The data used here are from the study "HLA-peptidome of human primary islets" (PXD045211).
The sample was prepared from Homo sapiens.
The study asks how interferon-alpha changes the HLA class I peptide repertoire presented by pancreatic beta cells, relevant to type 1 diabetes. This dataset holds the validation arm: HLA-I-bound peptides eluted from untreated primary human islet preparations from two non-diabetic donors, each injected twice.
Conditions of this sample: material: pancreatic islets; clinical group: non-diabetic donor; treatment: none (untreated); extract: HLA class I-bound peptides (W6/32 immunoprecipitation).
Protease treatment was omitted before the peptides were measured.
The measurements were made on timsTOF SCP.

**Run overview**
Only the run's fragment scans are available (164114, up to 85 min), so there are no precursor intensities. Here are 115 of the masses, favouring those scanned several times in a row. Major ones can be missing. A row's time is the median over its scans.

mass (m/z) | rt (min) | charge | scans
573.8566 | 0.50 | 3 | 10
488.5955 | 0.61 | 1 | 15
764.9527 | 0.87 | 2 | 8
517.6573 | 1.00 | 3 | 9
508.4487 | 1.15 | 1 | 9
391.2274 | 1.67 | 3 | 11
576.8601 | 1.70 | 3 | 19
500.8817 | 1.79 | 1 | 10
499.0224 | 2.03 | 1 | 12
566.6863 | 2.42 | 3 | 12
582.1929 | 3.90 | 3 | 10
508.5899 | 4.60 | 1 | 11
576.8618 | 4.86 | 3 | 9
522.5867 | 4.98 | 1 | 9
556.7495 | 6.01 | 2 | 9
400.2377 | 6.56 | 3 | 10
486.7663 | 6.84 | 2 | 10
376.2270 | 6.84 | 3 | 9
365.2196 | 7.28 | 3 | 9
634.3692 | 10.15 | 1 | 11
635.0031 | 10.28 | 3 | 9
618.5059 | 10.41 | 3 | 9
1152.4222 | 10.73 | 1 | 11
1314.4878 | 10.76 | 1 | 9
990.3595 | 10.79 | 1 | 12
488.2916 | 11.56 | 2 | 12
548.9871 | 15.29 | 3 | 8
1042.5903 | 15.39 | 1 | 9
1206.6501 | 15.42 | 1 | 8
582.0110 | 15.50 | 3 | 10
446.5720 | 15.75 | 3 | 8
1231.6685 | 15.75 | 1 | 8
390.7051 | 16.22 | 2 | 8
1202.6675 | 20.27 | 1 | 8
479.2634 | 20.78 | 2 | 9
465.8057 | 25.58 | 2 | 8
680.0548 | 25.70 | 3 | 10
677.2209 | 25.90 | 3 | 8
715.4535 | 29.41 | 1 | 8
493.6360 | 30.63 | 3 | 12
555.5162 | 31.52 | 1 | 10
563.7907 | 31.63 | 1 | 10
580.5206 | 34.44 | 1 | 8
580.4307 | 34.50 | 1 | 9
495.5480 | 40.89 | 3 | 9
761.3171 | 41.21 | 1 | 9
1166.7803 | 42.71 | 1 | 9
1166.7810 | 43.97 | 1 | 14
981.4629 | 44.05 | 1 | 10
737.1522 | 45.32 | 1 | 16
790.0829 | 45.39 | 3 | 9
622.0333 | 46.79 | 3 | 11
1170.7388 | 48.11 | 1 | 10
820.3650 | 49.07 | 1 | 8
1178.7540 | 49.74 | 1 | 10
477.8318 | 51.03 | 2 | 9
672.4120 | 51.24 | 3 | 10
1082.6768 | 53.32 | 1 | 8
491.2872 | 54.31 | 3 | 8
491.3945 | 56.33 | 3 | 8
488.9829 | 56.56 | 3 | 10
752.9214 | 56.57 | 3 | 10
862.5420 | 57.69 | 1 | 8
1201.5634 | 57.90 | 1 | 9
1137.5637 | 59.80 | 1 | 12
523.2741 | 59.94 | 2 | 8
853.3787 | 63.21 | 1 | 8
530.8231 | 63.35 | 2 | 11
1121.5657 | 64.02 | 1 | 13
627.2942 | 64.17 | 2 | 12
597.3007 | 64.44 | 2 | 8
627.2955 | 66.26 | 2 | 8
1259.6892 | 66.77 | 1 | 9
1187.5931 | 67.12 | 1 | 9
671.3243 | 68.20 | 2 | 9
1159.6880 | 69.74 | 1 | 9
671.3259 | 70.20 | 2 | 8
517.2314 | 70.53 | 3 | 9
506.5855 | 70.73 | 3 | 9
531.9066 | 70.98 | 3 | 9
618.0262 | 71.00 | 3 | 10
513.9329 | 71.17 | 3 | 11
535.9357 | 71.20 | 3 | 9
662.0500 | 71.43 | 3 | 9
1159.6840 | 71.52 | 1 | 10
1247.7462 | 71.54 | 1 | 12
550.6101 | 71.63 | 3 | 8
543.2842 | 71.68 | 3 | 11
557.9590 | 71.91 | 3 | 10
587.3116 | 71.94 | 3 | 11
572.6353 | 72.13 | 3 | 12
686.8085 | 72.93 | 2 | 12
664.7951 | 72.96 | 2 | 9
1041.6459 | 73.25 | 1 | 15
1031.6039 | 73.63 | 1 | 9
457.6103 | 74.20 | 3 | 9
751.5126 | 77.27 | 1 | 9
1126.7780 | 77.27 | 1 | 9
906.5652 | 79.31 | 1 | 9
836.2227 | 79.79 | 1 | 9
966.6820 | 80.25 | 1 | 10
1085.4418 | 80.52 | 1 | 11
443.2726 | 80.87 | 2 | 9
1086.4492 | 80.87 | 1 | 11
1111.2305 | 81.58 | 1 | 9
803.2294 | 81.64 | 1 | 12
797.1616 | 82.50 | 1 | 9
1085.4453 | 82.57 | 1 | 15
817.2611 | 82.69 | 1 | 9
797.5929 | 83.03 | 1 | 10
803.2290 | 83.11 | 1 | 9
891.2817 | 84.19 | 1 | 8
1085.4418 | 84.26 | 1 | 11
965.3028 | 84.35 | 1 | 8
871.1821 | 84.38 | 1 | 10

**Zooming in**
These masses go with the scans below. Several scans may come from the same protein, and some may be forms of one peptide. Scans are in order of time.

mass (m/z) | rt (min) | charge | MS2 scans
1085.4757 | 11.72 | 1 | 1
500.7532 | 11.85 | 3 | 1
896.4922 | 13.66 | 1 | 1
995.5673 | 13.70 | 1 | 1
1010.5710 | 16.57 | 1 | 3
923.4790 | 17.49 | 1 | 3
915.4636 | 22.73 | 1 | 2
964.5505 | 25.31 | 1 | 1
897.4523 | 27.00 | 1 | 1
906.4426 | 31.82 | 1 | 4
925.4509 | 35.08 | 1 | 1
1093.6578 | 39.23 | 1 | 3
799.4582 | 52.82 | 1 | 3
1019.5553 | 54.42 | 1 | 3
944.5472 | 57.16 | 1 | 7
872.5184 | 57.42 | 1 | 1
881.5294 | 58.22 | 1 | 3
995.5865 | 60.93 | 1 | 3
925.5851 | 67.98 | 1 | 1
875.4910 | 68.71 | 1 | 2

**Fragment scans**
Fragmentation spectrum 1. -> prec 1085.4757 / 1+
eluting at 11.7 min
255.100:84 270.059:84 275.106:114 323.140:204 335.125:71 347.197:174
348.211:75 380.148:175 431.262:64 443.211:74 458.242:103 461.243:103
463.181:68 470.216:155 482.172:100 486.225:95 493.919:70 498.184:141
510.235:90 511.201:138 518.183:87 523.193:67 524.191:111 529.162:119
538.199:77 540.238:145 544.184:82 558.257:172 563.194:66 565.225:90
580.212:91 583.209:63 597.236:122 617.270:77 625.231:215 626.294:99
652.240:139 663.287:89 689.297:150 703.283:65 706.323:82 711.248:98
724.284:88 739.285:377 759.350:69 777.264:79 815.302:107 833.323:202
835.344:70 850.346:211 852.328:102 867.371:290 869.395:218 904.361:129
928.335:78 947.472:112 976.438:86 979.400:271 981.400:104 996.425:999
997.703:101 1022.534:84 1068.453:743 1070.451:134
Interpretation: SEYMNNKEA
Probability: 99%
Source protein: Protein Red (IK, Q13123)
Identified fragments: 996.43 b8; 1068.45 precursor-NH3; 739.29 b6; 867.37 b7; 979.40 b8-NH3; 869.40 y7; 625.23 b5; 850.35 b7-NH3; 380.15 b3; 347.20 y3; 558.26 y5-NH3; 689.30 y6-NH3; 511.20 b4; 597.24 a5; 981.40 y8-NH3; 461.24 y4; 706.32 y6; 538.20 internal EYMN

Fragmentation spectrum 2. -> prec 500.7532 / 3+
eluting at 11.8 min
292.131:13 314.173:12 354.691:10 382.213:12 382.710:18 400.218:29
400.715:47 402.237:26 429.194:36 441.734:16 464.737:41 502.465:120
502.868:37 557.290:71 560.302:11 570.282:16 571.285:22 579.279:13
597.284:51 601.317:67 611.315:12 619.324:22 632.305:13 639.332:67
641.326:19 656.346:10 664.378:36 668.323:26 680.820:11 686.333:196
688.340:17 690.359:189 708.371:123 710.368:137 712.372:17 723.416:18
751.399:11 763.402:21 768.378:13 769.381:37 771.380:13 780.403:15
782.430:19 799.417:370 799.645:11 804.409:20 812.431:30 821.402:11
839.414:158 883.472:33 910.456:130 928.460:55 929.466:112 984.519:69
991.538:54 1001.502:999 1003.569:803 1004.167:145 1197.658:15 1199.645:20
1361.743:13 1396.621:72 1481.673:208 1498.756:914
Interpretation: unidentified
Part of the spectrum fits: AELEKHMAA [z=2] - 292.13 y3; 314.17 b3; 429.19 y4; 557.29 y5; 686.33 y6; 708.37 b6; 799.42 y7; 839.41 b7; 910.46 b8; 928.46 y8

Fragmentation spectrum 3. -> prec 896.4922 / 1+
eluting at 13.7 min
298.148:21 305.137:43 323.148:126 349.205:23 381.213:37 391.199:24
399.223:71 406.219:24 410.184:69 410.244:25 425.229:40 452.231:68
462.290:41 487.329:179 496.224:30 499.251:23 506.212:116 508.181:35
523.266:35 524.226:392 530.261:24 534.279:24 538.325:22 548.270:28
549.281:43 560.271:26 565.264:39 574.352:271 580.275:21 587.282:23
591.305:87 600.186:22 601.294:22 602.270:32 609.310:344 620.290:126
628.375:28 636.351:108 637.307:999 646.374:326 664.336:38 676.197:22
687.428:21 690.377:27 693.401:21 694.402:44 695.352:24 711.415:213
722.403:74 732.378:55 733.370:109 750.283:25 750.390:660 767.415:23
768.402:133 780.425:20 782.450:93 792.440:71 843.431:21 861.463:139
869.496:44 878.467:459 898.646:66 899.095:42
Interpretation: NAHSNILK
Probability: 99%
Source protein: MICOS complex subunit MIC60 (IMMT, Q16891)
Identified fragments: 637.31 b6; 750.39 b7; 878.47 precursor-H2O; 524.23 b5; 609.31 a6; 574.35 y5; 711.42 y6; 487.33 y4; 620.29 b6-NH3; 323.15 b3; 506.21 b5-H2O; 733.37 b7-NH3; 782.45 y7; 722.40 a7; 410.18 b4; 452.23 internal HSNI; 732.38 b7-H2O; 694.40 y6-NH3; 496.22 a5; 693.40 y6-H2O

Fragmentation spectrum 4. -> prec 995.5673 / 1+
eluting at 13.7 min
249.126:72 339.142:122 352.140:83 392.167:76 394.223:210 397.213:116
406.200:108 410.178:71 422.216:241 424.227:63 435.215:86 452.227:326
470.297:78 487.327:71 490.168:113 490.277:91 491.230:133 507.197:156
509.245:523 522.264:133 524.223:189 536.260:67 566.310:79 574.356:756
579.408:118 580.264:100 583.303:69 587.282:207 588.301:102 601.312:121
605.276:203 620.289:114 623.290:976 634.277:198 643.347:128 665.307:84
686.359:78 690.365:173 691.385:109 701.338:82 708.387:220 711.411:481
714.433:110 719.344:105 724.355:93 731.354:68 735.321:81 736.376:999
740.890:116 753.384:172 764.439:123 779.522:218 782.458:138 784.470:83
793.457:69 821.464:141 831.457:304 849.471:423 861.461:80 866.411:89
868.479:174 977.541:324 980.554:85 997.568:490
Compared with scan 3, the neutral mass is about 99.08 Da heavier. Shared peaks include scan 3's y4, y5, y6 and y7. Shifted by that mass: that scan's b3 to 422.22 (b4 here), b5 to 623.29 (b6 here), b6 to 736.38 (b7 here), b7 to 849.47 (b8 here).
Interpretation: VNAHSNILK
Probability: 99%
Source protein: MICOS complex subunit MIC60 (IMMT, Q16891)
Identified fragments: 736.38 b7; 623.29 b6; 574.36 y5; 509.25 b5; 711.41 y6; 849.47 b8; 452.23 internal HSNI; 977.54 precursor-H2O; 831.46 b8-H2O; 422.22 b4; 708.39 a7; 394.22 a4; 605.28 b6-H2O; 821.46 a8; 782.46 y7; 491.23 b5-H2O; 764.44 y7-H2O; 339.14 internal HSN; 719.34 b7-NH3; 470.30 y4-NH3; 410.18 internal NAHS; 487.33 y4

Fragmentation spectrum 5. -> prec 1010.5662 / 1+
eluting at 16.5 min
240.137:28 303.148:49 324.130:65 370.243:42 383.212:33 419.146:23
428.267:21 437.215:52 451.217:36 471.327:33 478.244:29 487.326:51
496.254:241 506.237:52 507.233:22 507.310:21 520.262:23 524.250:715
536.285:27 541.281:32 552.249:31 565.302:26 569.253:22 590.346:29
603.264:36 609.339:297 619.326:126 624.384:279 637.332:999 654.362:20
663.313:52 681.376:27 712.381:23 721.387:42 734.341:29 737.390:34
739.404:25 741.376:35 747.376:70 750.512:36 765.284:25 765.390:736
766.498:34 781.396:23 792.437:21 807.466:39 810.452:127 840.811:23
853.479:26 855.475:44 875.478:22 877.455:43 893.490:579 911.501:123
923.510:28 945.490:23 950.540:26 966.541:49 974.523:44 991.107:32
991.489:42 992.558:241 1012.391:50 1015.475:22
Interpretation: TVADHIQKV
Probability: 99%
Source protein: Coatomer subunit gamma-1 (COPG1, Q9Y678)
Identified fragments: 637.33 b6; 765.39 b7; 524.25 b5; 893.49 b8; 609.34 a6; 624.38 y5; 496.25 a5; 992.56 precursor-H2O; 810.45 y7; 619.33 b6-H2O; 747.38 b7-H2O; 324.13 internal ADH; 437.22 internal ADHI; 506.24 b5-H2O; 487.33 y4; 370.24 internal IQK; 737.39 a7; 739.40 y6; 507.23 b5-H2O+i; 875.48 b8-H2O; 507.31 internal HIQK; 792.44 y7-H2O

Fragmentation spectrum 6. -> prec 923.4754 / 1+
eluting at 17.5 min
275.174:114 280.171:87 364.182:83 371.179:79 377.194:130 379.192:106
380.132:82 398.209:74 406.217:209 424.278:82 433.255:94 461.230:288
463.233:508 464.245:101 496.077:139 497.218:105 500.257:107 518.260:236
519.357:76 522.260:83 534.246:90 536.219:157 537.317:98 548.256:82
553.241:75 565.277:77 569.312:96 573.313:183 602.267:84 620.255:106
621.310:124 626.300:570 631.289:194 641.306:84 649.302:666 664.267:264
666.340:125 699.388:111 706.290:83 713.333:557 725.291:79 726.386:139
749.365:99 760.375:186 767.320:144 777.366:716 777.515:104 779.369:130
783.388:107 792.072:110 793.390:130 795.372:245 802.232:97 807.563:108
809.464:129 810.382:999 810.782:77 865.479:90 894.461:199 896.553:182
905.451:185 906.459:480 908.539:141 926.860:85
Interpretation: LPSYGMQK
Probability: 99%
Source protein: ATP-dependent DNA/RNA helicase DHX36 (DHX36, Q9H2U1)
Identified fragments: 810.38 y7; 777.37 b7; 649.30 b6; 626.30 y5; 713.33 y6; 463.23 y4; 906.46 precursor-NH3; 461.23 b4; 518.26 b5; 406.22 y3; 631.29 b6-H2O; 905.45 precursor-H2O; 536.22 internal PSYGM; 621.31 a6; 275.17 y2; 500.26 b5-H2O; 749.37 a7

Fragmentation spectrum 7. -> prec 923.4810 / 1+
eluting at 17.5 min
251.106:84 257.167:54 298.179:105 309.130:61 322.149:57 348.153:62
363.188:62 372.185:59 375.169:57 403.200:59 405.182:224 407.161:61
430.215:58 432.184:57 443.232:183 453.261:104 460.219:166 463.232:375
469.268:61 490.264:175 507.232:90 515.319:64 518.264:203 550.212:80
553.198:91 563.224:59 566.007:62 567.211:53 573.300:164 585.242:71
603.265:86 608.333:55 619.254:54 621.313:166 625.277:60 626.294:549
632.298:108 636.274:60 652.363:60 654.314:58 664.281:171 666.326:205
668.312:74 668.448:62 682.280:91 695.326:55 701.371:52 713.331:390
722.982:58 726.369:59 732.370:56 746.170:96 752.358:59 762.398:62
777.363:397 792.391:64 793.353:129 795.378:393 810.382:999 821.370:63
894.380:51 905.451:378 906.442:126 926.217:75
Same precursor as scan 6 and at about the same time. The peaks in common include that scan's b5, b7, y4, y5, y6 and y7.
Interpretation: LPSYGMQK
Probability: 99%
Source protein: ATP-dependent DNA/RNA helicase DHX36 (DHX36, Q9H2U1)
Identified fragments: 810.38 y7; 626.29 y5; 777.36 b7; 713.33 y6; 905.45 precursor-H2O; 463.23 y4; 405.18 internal PSYG; 518.26 b5; 443.23 b4-H2O; 490.26 a5; 664.28 internal PSYGMQ; 793.35 y7-NH3; 906.44 precursor-NH3; 298.18 b3; 251.11 internal SY; 348.15 internal PSY; 695.33 y6-H2O

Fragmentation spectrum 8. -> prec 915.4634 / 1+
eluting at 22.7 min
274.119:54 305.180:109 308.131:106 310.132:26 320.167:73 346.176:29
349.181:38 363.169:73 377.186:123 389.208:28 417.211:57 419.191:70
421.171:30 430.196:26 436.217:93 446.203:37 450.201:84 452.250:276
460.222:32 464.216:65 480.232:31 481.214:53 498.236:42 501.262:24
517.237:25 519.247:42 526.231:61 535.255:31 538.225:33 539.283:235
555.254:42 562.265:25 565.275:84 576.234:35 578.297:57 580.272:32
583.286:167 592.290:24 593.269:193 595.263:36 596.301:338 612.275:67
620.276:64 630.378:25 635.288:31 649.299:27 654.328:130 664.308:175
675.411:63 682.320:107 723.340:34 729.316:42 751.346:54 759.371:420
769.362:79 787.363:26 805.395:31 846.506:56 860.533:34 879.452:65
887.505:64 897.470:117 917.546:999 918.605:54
Interpretation: GVYGSFASK
Probability: 99%
Source protein: Antizyme inhibitor 1 (AZIN1, O14977)
Identified fragments: 759.37 y7; 596.30 y6; 452.25 y4; 539.28 y5; 593.27 b6-H2O; 664.31 b7-H2O; 654.33 a7; 377.19 b4; 897.47 precursor-H2O; 305.18 y3; 682.32 b7; 436.22 a5; 769.36 b8; 320.17 b3; 363.17 internal GSFA; 464.22 b5; 578.30 y6-H2O; 751.35 b8-H2O; 446.20 b5-H2O

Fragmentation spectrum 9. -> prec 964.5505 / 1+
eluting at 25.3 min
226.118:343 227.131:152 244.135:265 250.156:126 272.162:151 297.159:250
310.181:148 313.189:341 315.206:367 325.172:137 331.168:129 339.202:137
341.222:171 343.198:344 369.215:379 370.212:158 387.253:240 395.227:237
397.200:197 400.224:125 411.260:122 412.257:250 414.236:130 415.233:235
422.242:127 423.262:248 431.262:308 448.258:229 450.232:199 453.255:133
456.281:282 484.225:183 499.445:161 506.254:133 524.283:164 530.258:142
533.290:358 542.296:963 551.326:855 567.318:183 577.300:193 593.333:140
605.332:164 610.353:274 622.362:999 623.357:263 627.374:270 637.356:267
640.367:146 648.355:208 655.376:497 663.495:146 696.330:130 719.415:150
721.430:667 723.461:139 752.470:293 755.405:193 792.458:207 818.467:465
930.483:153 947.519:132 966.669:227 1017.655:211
Interpretation: ATAVAQLYK
Probability: 99%
Source protein: HUWE1-associated protein modifying stress responses 1 (HAPSTR1, Q14CZ0) (or a close relative)
Identified fragments: 622.36 y5; 542.30 b6; 551.33 y4; 721.43 y6; 655.38 b7; 818.47 b8; 315.21 a4; 343.20 b4; 313.19 internal AQL; 637.36 b7-H2O; 244.14 b3; 623.36 y5+i; 412.26 internal VAQL; 423.26 y3; 792.46 y7; 524.28 b6-H2O; 605.33 y5-NH3; 370.21 internal AVAQ; 272.16 internal TAV; 310.18 y2; 947.52 precursor-NH3; 414.24 b5

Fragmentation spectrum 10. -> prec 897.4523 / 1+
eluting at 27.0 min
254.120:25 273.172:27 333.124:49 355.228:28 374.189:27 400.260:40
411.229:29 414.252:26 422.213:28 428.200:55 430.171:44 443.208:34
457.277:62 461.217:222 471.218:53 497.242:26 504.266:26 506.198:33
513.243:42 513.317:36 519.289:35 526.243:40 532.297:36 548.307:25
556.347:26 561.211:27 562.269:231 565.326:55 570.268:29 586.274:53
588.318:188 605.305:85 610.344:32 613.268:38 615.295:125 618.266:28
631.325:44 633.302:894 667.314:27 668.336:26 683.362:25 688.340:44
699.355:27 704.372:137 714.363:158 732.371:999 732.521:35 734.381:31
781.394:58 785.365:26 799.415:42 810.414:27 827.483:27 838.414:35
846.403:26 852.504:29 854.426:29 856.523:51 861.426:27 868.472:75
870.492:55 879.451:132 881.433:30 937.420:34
Interpretation: SGMGKTAVF
Probability: 99%
Source protein: ATP-dependent RNA helicase DDX39A (DDX39A, O00148) (or a close relative)
Identified fragments: 732.37 b8; 633.30 b7; 562.27 b6; 461.22 b5; 714.36 b8-H2O; 704.37 a8; 879.45 precursor-H2O; 615.30 b7-H2O; 605.31 a7; 565.33 y5; 333.12 b4; 400.26 internal KTAV; 443.21 b5-H2O; 374.19 internal GMGK; 810.41 y8; 548.31 y5-NH3

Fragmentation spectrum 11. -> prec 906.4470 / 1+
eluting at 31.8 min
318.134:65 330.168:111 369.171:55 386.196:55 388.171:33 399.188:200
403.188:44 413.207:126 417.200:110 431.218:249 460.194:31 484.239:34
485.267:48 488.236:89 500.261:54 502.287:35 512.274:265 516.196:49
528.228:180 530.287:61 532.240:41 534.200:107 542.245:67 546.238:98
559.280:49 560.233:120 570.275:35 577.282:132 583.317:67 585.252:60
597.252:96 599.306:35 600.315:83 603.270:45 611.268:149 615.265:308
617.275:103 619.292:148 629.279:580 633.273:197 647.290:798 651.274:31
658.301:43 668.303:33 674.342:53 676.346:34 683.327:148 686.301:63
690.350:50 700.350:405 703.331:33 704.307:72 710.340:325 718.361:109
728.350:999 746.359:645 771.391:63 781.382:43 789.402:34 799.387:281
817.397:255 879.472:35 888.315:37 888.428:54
Interpretation: SEITDTVAA
Probability: 98%
Source protein: Serine/threonine-protein kinase WNK1 (WNK1, Q9H4A3)
Identified fragments: 728.35 b7-H2O; 647.29 b6; 746.36 b7; 629.28 b6-H2O; 799.39 b8-H2O; 817.40 b8; 431.22 b4; 528.23 b5-H2O; 619.29 a6; 577.28 y6; 413.21 b4-H2O; 330.17 b3; 417.20 internal TDTV; 718.36 a7; 546.24 b5; 318.13 internal TDT; 888.43 precursor-H2O; 559.28 y6-H2O; 789.40 a8

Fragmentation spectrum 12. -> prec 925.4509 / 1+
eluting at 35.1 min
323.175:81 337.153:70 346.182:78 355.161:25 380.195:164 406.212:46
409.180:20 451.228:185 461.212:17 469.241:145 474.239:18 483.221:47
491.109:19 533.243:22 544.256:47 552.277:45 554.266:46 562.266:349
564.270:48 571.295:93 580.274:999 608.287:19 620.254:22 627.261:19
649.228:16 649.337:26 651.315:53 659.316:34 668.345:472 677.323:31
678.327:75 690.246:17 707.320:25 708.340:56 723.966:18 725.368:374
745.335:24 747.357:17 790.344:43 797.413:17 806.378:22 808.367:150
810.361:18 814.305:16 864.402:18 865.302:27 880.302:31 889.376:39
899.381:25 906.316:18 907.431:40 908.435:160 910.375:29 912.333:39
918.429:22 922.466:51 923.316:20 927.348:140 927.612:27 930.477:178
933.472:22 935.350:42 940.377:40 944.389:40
Interpretation: EAGPPQPMV
Probability: 99%
Source protein: Pre-B-cell leukemia transcription factor-interacting protein 1 (PBXIP1, Q96AQ6)
Identified fragments: 580.27 b6; 668.35 y6; 725.37 y7; 562.27 b6-H2O; 380.20 internal GPPQ; 808.37 b8; 571.30 y5; 323.18 internal PPQ; 346.18 y3; 337.15 b4-H2O; 708.34 y7-NH3; 651.32 y6-NH3; 554.27 y5-NH3; 552.28 a6; 907.43 precursor-H2O; 659.32 b7-H2O; 677.32 b7; 649.34 a7; 355.16 b4; 474.24 y4

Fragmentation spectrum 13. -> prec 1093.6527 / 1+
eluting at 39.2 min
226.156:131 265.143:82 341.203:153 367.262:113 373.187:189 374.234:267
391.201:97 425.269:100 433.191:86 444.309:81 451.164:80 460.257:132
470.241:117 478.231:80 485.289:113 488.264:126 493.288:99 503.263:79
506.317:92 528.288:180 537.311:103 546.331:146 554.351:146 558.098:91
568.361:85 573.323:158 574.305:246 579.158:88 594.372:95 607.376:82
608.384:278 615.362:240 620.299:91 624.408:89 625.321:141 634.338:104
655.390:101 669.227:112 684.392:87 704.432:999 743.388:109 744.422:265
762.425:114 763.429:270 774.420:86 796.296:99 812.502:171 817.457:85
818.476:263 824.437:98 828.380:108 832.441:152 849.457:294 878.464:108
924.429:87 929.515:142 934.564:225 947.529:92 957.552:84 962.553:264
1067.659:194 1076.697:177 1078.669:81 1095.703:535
Interpretation: FKNPKFSIL
Probability: 98%
Source protein: Chymotrypsinogen B2 (CTRB2, Q6GPI1) (or a close relative)
Identified fragments: 704.43 y6; 849.46 b7; 744.42 b6-H2O; 962.55 b8; 818.48 y7; 615.36 b5; 832.44 b7-NH3; 460.26 internal PKFS; 470.24 b4-NH3; 762.43 b6; 607.38 y5

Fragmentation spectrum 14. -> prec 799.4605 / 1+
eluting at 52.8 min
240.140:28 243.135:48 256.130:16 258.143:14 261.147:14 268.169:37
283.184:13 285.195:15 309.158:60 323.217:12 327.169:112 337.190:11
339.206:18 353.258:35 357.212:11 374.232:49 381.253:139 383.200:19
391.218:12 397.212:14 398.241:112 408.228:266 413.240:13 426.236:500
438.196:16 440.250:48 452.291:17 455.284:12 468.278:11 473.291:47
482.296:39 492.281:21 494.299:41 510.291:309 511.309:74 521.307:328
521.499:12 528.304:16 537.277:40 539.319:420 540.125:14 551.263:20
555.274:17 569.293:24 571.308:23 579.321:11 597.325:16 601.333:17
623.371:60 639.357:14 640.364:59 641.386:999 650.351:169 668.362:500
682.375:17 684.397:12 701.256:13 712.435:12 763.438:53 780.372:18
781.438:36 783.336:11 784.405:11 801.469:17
Interpretation: SAPAVLEI
Probability: 99%
Source protein: Antizyme inhibitor 1 (AZIN1, O14977)
Identified fragments: 641.39 y6; 426.24 b5; 668.36 b7; 539.32 b6; 521.31 b6-H2O; 510.29 internal PAVLE; 408.23 b5-H2O; 650.35 b7-H2O; 381.25 internal PAVL; 327.17 b4; 398.24 a5; 623.37 y6-H2O; 309.16 b4-H2O; 640.36 a7; 374.23 y3; 243.14 y2-H2O; 473.29 y4; 268.17 internal PAV; 781.44 precursor-H2O; 339.21 internal APAV; 256.13 b3; 261.15 y2; 413.24 internal AVLE; 712.44 y7; 455.28 y4-H2O

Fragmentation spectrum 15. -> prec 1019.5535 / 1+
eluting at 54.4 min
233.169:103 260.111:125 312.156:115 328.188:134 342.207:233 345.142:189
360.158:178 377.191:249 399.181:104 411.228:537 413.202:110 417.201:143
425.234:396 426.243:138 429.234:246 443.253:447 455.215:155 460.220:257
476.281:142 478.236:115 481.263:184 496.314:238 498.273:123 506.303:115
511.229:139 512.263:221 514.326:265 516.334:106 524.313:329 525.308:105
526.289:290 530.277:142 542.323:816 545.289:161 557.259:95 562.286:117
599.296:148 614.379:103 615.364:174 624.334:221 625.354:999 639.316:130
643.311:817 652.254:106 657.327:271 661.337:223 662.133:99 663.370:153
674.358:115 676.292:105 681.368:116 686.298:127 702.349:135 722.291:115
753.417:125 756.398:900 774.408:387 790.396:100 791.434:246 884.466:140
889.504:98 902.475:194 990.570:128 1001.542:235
Interpretation: LLDTVTMQV
Probability: 99%
Source protein: Coatomer subunit gamma-1 (COPG1, Q9Y678)
Identified fragments: 625.35 b6-H2O; 756.40 b7-H2O; 542.32 b5; 443.25 b4; 774.41 b7; 524.31 b5-H2O; 514.33 a5; 460.22 y4-H2O; 377.19 y3; 429.23 internal LDTV; 1001.54 precursor-H2O; 342.21 b3; 661.34 y6-NH3; 902.48 b8; 417.20 internal DTVT; 884.47 b8-H2O; 260.11 internal MQ; 478.24 y4; 525.31 b5-H2O+i

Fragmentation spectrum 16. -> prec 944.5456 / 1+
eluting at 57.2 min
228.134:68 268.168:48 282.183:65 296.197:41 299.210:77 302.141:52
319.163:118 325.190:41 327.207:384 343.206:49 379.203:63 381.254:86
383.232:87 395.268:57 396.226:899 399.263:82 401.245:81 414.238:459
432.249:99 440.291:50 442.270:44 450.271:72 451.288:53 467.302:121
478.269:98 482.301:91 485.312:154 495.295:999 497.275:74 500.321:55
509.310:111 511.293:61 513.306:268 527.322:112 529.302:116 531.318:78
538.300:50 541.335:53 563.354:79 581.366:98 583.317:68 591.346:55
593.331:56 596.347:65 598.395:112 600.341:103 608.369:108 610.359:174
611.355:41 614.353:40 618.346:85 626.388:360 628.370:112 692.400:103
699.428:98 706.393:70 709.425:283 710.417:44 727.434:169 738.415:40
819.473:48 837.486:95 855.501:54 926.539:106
Interpretation: NLVSVLTQA
Probability: 99%
Source protein: Lithostathine-1-alpha (REG1A, P05451) (or a close relative)
Identified fragments: 495.30 b5-H2O; 396.23 b4-H2O; 414.24 b4; 327.21 b3; 626.39 b6; 709.43 b7-H2O; 513.31 b5; 727.43 b7; 485.31 a5; 319.16 y3; 598.40 a6; 608.37 b6-H2O; 926.54 precursor-H2O; 600.34 y6-H2O; 432.25 y4; 837.49 b8-H2O; 618.35 y6; 399.26 internal LVSV; 401.25 internal SVLT; 531.32 y5; 299.21 a3; 228.13 b2; 855.50 b8; 442.27 internal VLTQ; 710.42 b7-NH3

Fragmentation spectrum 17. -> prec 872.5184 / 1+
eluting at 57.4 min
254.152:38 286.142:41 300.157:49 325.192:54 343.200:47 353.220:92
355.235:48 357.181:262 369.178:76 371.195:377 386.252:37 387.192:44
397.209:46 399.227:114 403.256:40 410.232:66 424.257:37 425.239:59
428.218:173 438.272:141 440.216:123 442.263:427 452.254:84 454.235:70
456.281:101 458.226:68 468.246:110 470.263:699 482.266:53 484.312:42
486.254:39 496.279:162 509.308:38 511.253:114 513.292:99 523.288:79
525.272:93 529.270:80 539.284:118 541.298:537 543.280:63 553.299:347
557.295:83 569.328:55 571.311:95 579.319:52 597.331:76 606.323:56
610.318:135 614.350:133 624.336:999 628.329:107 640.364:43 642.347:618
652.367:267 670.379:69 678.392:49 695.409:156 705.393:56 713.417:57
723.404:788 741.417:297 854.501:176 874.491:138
Interpretation: ALADVATVL
Probability: 99%
Source protein: Nicastrin (NCSTN, Q92542)
Identified fragments: 624.34 b7-H2O; 723.40 b8-H2O; 470.26 b5; 642.35 b7; 541.30 b6; 442.26 a5; 371.20 b4; 741.42 b8; 357.18 internal ADVA; 854.50 precursor-H2O; 614.35 a7; 399.23 internal LADV; 452.25 b5-H2O; 523.29 b6-H2O; 670.38 y7-H2O; 713.42 a8; 300.16 internal LAD; 343.20 a4; 387.19 internal DVAT; 484.31 y5-H2O; 286.14 internal ADV; 403.26 y4

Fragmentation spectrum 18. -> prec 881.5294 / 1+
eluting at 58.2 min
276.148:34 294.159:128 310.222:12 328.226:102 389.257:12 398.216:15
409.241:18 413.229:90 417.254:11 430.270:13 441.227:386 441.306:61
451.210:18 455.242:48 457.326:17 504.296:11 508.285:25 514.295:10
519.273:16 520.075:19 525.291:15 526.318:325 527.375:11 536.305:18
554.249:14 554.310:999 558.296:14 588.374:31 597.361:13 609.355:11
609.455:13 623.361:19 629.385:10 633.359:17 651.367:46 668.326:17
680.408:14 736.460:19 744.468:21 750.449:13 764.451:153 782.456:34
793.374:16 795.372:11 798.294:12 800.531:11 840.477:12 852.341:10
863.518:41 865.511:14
Interpretation: HGVFLPLV
Probability: 99%
Source protein: Sushi domain-containing protein 6 (SUSD6, Q92537)
Identified fragments: 554.31 b5; 441.23 b4; 526.32 a5; 764.45 b7; 294.16 b3; 328.23 y3; 413.23 a4; 441.31 y4; 651.37 b6; 863.52 precursor-H2O; 588.37 y5; 744.47 y7; 736.46 a7; 623.36 a6; 536.31 b5-H2O; 633.36 b6-H2O; 417.25 internal GVFL

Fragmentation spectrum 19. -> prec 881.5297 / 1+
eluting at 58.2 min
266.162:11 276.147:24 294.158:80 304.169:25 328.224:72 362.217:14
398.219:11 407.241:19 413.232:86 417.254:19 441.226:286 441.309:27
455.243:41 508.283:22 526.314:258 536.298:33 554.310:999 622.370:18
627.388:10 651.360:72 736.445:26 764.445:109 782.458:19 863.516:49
Same precursor as scan 18 and at about the same time. Recurring here: scan 18's b3, b4, b5, b6, b7, y3 and y4.
Interpretation: HGVFLPLV
Probability: 99%
Source protein: Sushi domain-containing protein 6 (SUSD6, Q92537)
Identified fragments: 554.31 b5; 441.23 b4; 526.31 a5; 764.45 b7; 413.23 a4; 294.16 b3; 328.22 y3; 651.36 b6; 863.52 precursor-H2O; 536.30 b5-H2O; 441.31 y4; 736.45 a7; 304.17 internal GVF; 417.25 internal GVFL; 266.16 a3

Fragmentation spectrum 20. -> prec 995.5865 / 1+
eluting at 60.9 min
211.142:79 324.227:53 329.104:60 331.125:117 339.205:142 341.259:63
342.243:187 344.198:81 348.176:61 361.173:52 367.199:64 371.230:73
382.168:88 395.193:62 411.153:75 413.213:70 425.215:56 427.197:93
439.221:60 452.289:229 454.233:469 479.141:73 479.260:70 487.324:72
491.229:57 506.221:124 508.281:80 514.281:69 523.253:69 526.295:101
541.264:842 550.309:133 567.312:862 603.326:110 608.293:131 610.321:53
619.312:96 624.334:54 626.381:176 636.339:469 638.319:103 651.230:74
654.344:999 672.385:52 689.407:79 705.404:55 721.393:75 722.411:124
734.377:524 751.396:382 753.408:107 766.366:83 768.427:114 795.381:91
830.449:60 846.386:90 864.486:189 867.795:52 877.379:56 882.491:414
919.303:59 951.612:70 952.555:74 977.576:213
Interpretation: LPLQDSPLL
Probability: 99%
Source protein: Proline-rich protein 36 (PRR36, Q9H6K5)
Identified fragments: 654.34 b6; 567.31 b5; 541.26 internal PLQDS; 734.38 b7-NH3; 636.34 b6-H2O; 454.23 internal PLQD; 882.49 y8; 751.40 b7; 452.29 b4; 864.49 b8; 339.21 internal PLQ; 331.13 internal QDS; 638.32 internal PLQDSP; 211.14 b2; 324.23 b3

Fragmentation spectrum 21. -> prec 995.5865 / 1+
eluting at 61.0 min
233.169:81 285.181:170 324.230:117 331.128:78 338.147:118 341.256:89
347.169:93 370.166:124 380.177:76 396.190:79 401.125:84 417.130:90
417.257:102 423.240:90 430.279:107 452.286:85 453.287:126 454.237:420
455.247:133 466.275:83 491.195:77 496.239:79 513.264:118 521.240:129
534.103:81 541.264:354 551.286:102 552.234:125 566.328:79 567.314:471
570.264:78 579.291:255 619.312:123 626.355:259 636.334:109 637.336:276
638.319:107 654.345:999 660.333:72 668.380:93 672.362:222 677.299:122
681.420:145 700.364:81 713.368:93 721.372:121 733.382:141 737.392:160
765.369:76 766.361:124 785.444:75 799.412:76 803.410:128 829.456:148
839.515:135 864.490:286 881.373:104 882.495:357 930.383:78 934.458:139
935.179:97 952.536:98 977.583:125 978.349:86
Same precursor as scan 20 and at about the same time. The peaks in common include that scan's b3, b4, b5, b6, b8 and y8.
Interpretation: LPLQDSPLL
Probability: 99%
Source protein: Proline-rich protein 36 (PRR36, Q9H6K5)
Identified fragments: 654.35 b6; 567.31 b5; 454.24 internal PLQD; 882.50 y8; 541.26 internal PLQDS; 864.49 b8; 637.34 b6-NH3; 626.36 a6; 672.36 y6; 733.38 b7-H2O; 455.25 internal PLQD+i; 977.58 precursor-H2O; 324.23 b3; 636.33 b6-H2O; 638.32 internal PLQDSP; 452.29 b4; 331.13 internal QDS; 785.44 y7

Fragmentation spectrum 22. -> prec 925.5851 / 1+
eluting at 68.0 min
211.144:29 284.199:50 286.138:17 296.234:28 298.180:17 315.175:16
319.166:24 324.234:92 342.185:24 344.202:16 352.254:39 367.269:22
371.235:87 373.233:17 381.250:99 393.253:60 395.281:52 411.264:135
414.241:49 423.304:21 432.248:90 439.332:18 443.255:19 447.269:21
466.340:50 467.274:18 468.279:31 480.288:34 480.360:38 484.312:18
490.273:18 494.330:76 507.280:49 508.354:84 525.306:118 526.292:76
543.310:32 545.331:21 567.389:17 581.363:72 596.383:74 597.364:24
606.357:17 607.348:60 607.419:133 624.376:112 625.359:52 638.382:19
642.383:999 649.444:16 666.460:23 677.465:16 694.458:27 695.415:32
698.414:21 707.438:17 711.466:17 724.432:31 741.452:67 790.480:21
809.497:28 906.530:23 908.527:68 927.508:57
Interpretation: ALVPLLSNV
Probability: 90%
Not ruled out: ALVPIIVNS, 5%
Another sequence also explains some of the peaks.
Source protein: Serine/threonine-protein phosphatase 6 regulatory ankyrin repeat subunit A (ANKRD28, O15084)
Identified fragments (first sequence): 642.38 y6; 411.26 internal PLLS; 607.42 b6; 525.31 internal PLLSN; 624.38 y6-H2O; 381.25 b4; 324.23 internal PLL; 432.25 y4; 494.33 b5; 741.45 y7; 625.36 y6-NH3; 466.34 a5; 284.20 b3; 414.24 y4-H2O; 724.43 y7-NH3; 211.14 internal PL; 694.46 b7; 319.17 y3; 666.46 a7; 790.48 b8-H2O; 423.30 internal LVPL; 545.33 y5

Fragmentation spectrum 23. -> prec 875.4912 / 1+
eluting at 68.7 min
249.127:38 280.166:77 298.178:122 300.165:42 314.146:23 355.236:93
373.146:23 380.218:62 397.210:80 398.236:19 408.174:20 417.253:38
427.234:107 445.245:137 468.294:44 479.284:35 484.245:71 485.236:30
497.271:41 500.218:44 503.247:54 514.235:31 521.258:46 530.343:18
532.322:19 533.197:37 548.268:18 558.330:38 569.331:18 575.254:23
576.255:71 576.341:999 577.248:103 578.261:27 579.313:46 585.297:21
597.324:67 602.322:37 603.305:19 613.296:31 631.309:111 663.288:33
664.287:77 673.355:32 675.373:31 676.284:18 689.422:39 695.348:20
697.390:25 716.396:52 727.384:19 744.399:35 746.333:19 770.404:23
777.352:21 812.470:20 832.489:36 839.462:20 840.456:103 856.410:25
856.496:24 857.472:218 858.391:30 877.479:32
Interpretation: DAIPVTFI
Probability: 99%
Source protein: Protein cordon-bleu (COBL, O75128)
Identified fragments: 576.34 y5; 857.47 precursor-H2O; 445.25 internal PVTF; 298.18 internal PVT; 397.21 b4; 280.17 internal PVT-H2O; 597.32 b6; 380.22 y3; 716.40 a7; 579.31 b6-H2O; 689.42 y6; 249.13 internal TF; 558.33 y5-H2O; 479.28 y4; 744.40 b7; 569.33 a6

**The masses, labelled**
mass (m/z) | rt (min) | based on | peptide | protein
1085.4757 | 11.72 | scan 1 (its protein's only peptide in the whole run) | SEYMNNKEA | IK (rests on one peptide)
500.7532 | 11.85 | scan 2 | unknown | -
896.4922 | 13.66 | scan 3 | NAHSNILK | IMMT
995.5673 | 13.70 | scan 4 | VNAHSNILK | IMMT
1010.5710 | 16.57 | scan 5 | TVADHIQKV | COPG1
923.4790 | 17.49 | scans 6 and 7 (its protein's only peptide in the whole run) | LPSYGMQK | DHX36 (rests on one peptide)
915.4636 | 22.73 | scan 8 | GVYGSFASK | AZIN1
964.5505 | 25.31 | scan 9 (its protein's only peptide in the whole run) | ATAVAQLYK | HAPSTR1 (or a close relative) (rests on one peptide)
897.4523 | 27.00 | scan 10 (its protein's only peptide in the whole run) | SGMGKTAVF | DDX39A (or a close relative) (rests on one peptide)
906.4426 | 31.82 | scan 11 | SEITDTVAA | WNK1
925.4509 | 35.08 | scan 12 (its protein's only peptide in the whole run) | EAGPPQPMV | PBXIP1 (rests on one peptide)
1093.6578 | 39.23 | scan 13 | FKNPKFSIL | CTRB2 (or a close relative)
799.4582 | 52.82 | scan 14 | SAPAVLEI | AZIN1
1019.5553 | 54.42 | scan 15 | LLDTVTMQV | COPG1
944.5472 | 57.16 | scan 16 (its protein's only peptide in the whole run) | NLVSVLTQA | REG1A (or a close relative) (rests on one peptide)
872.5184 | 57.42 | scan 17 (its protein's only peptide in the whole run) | ALADVATVL | NCSTN (rests on one peptide)
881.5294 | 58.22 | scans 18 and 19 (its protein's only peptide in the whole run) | HGVFLPLV | SUSD6 (rests on one peptide)
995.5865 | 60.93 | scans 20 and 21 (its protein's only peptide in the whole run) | LPLQDSPLL | PRR36 (rests on one peptide)
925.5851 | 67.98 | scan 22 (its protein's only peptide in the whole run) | ALVPLLSNV | ANKRD28 (rests on one peptide)
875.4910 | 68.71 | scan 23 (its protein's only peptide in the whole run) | DAIPVTFI | COBL (rests on one peptide)

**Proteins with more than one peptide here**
- Scans 3 and 4: 2 peptides of MICOS complex subunit MIC60 (IMMT, Q16891). These scans cover residues 249-257 of its 758 residues.
- Scans 5 and 15: 2 peptides of Coatomer subunit gamma-1 (COPG1, Q9Y678). These scans cover residues 759-767 and 848-856 of its 874 residues.
- Scans 8 and 14: 2 peptides of Antizyme inhibitor 1 (AZIN1, O14977). These scans cover residues 72-79 and 319-327 of its 448 residues.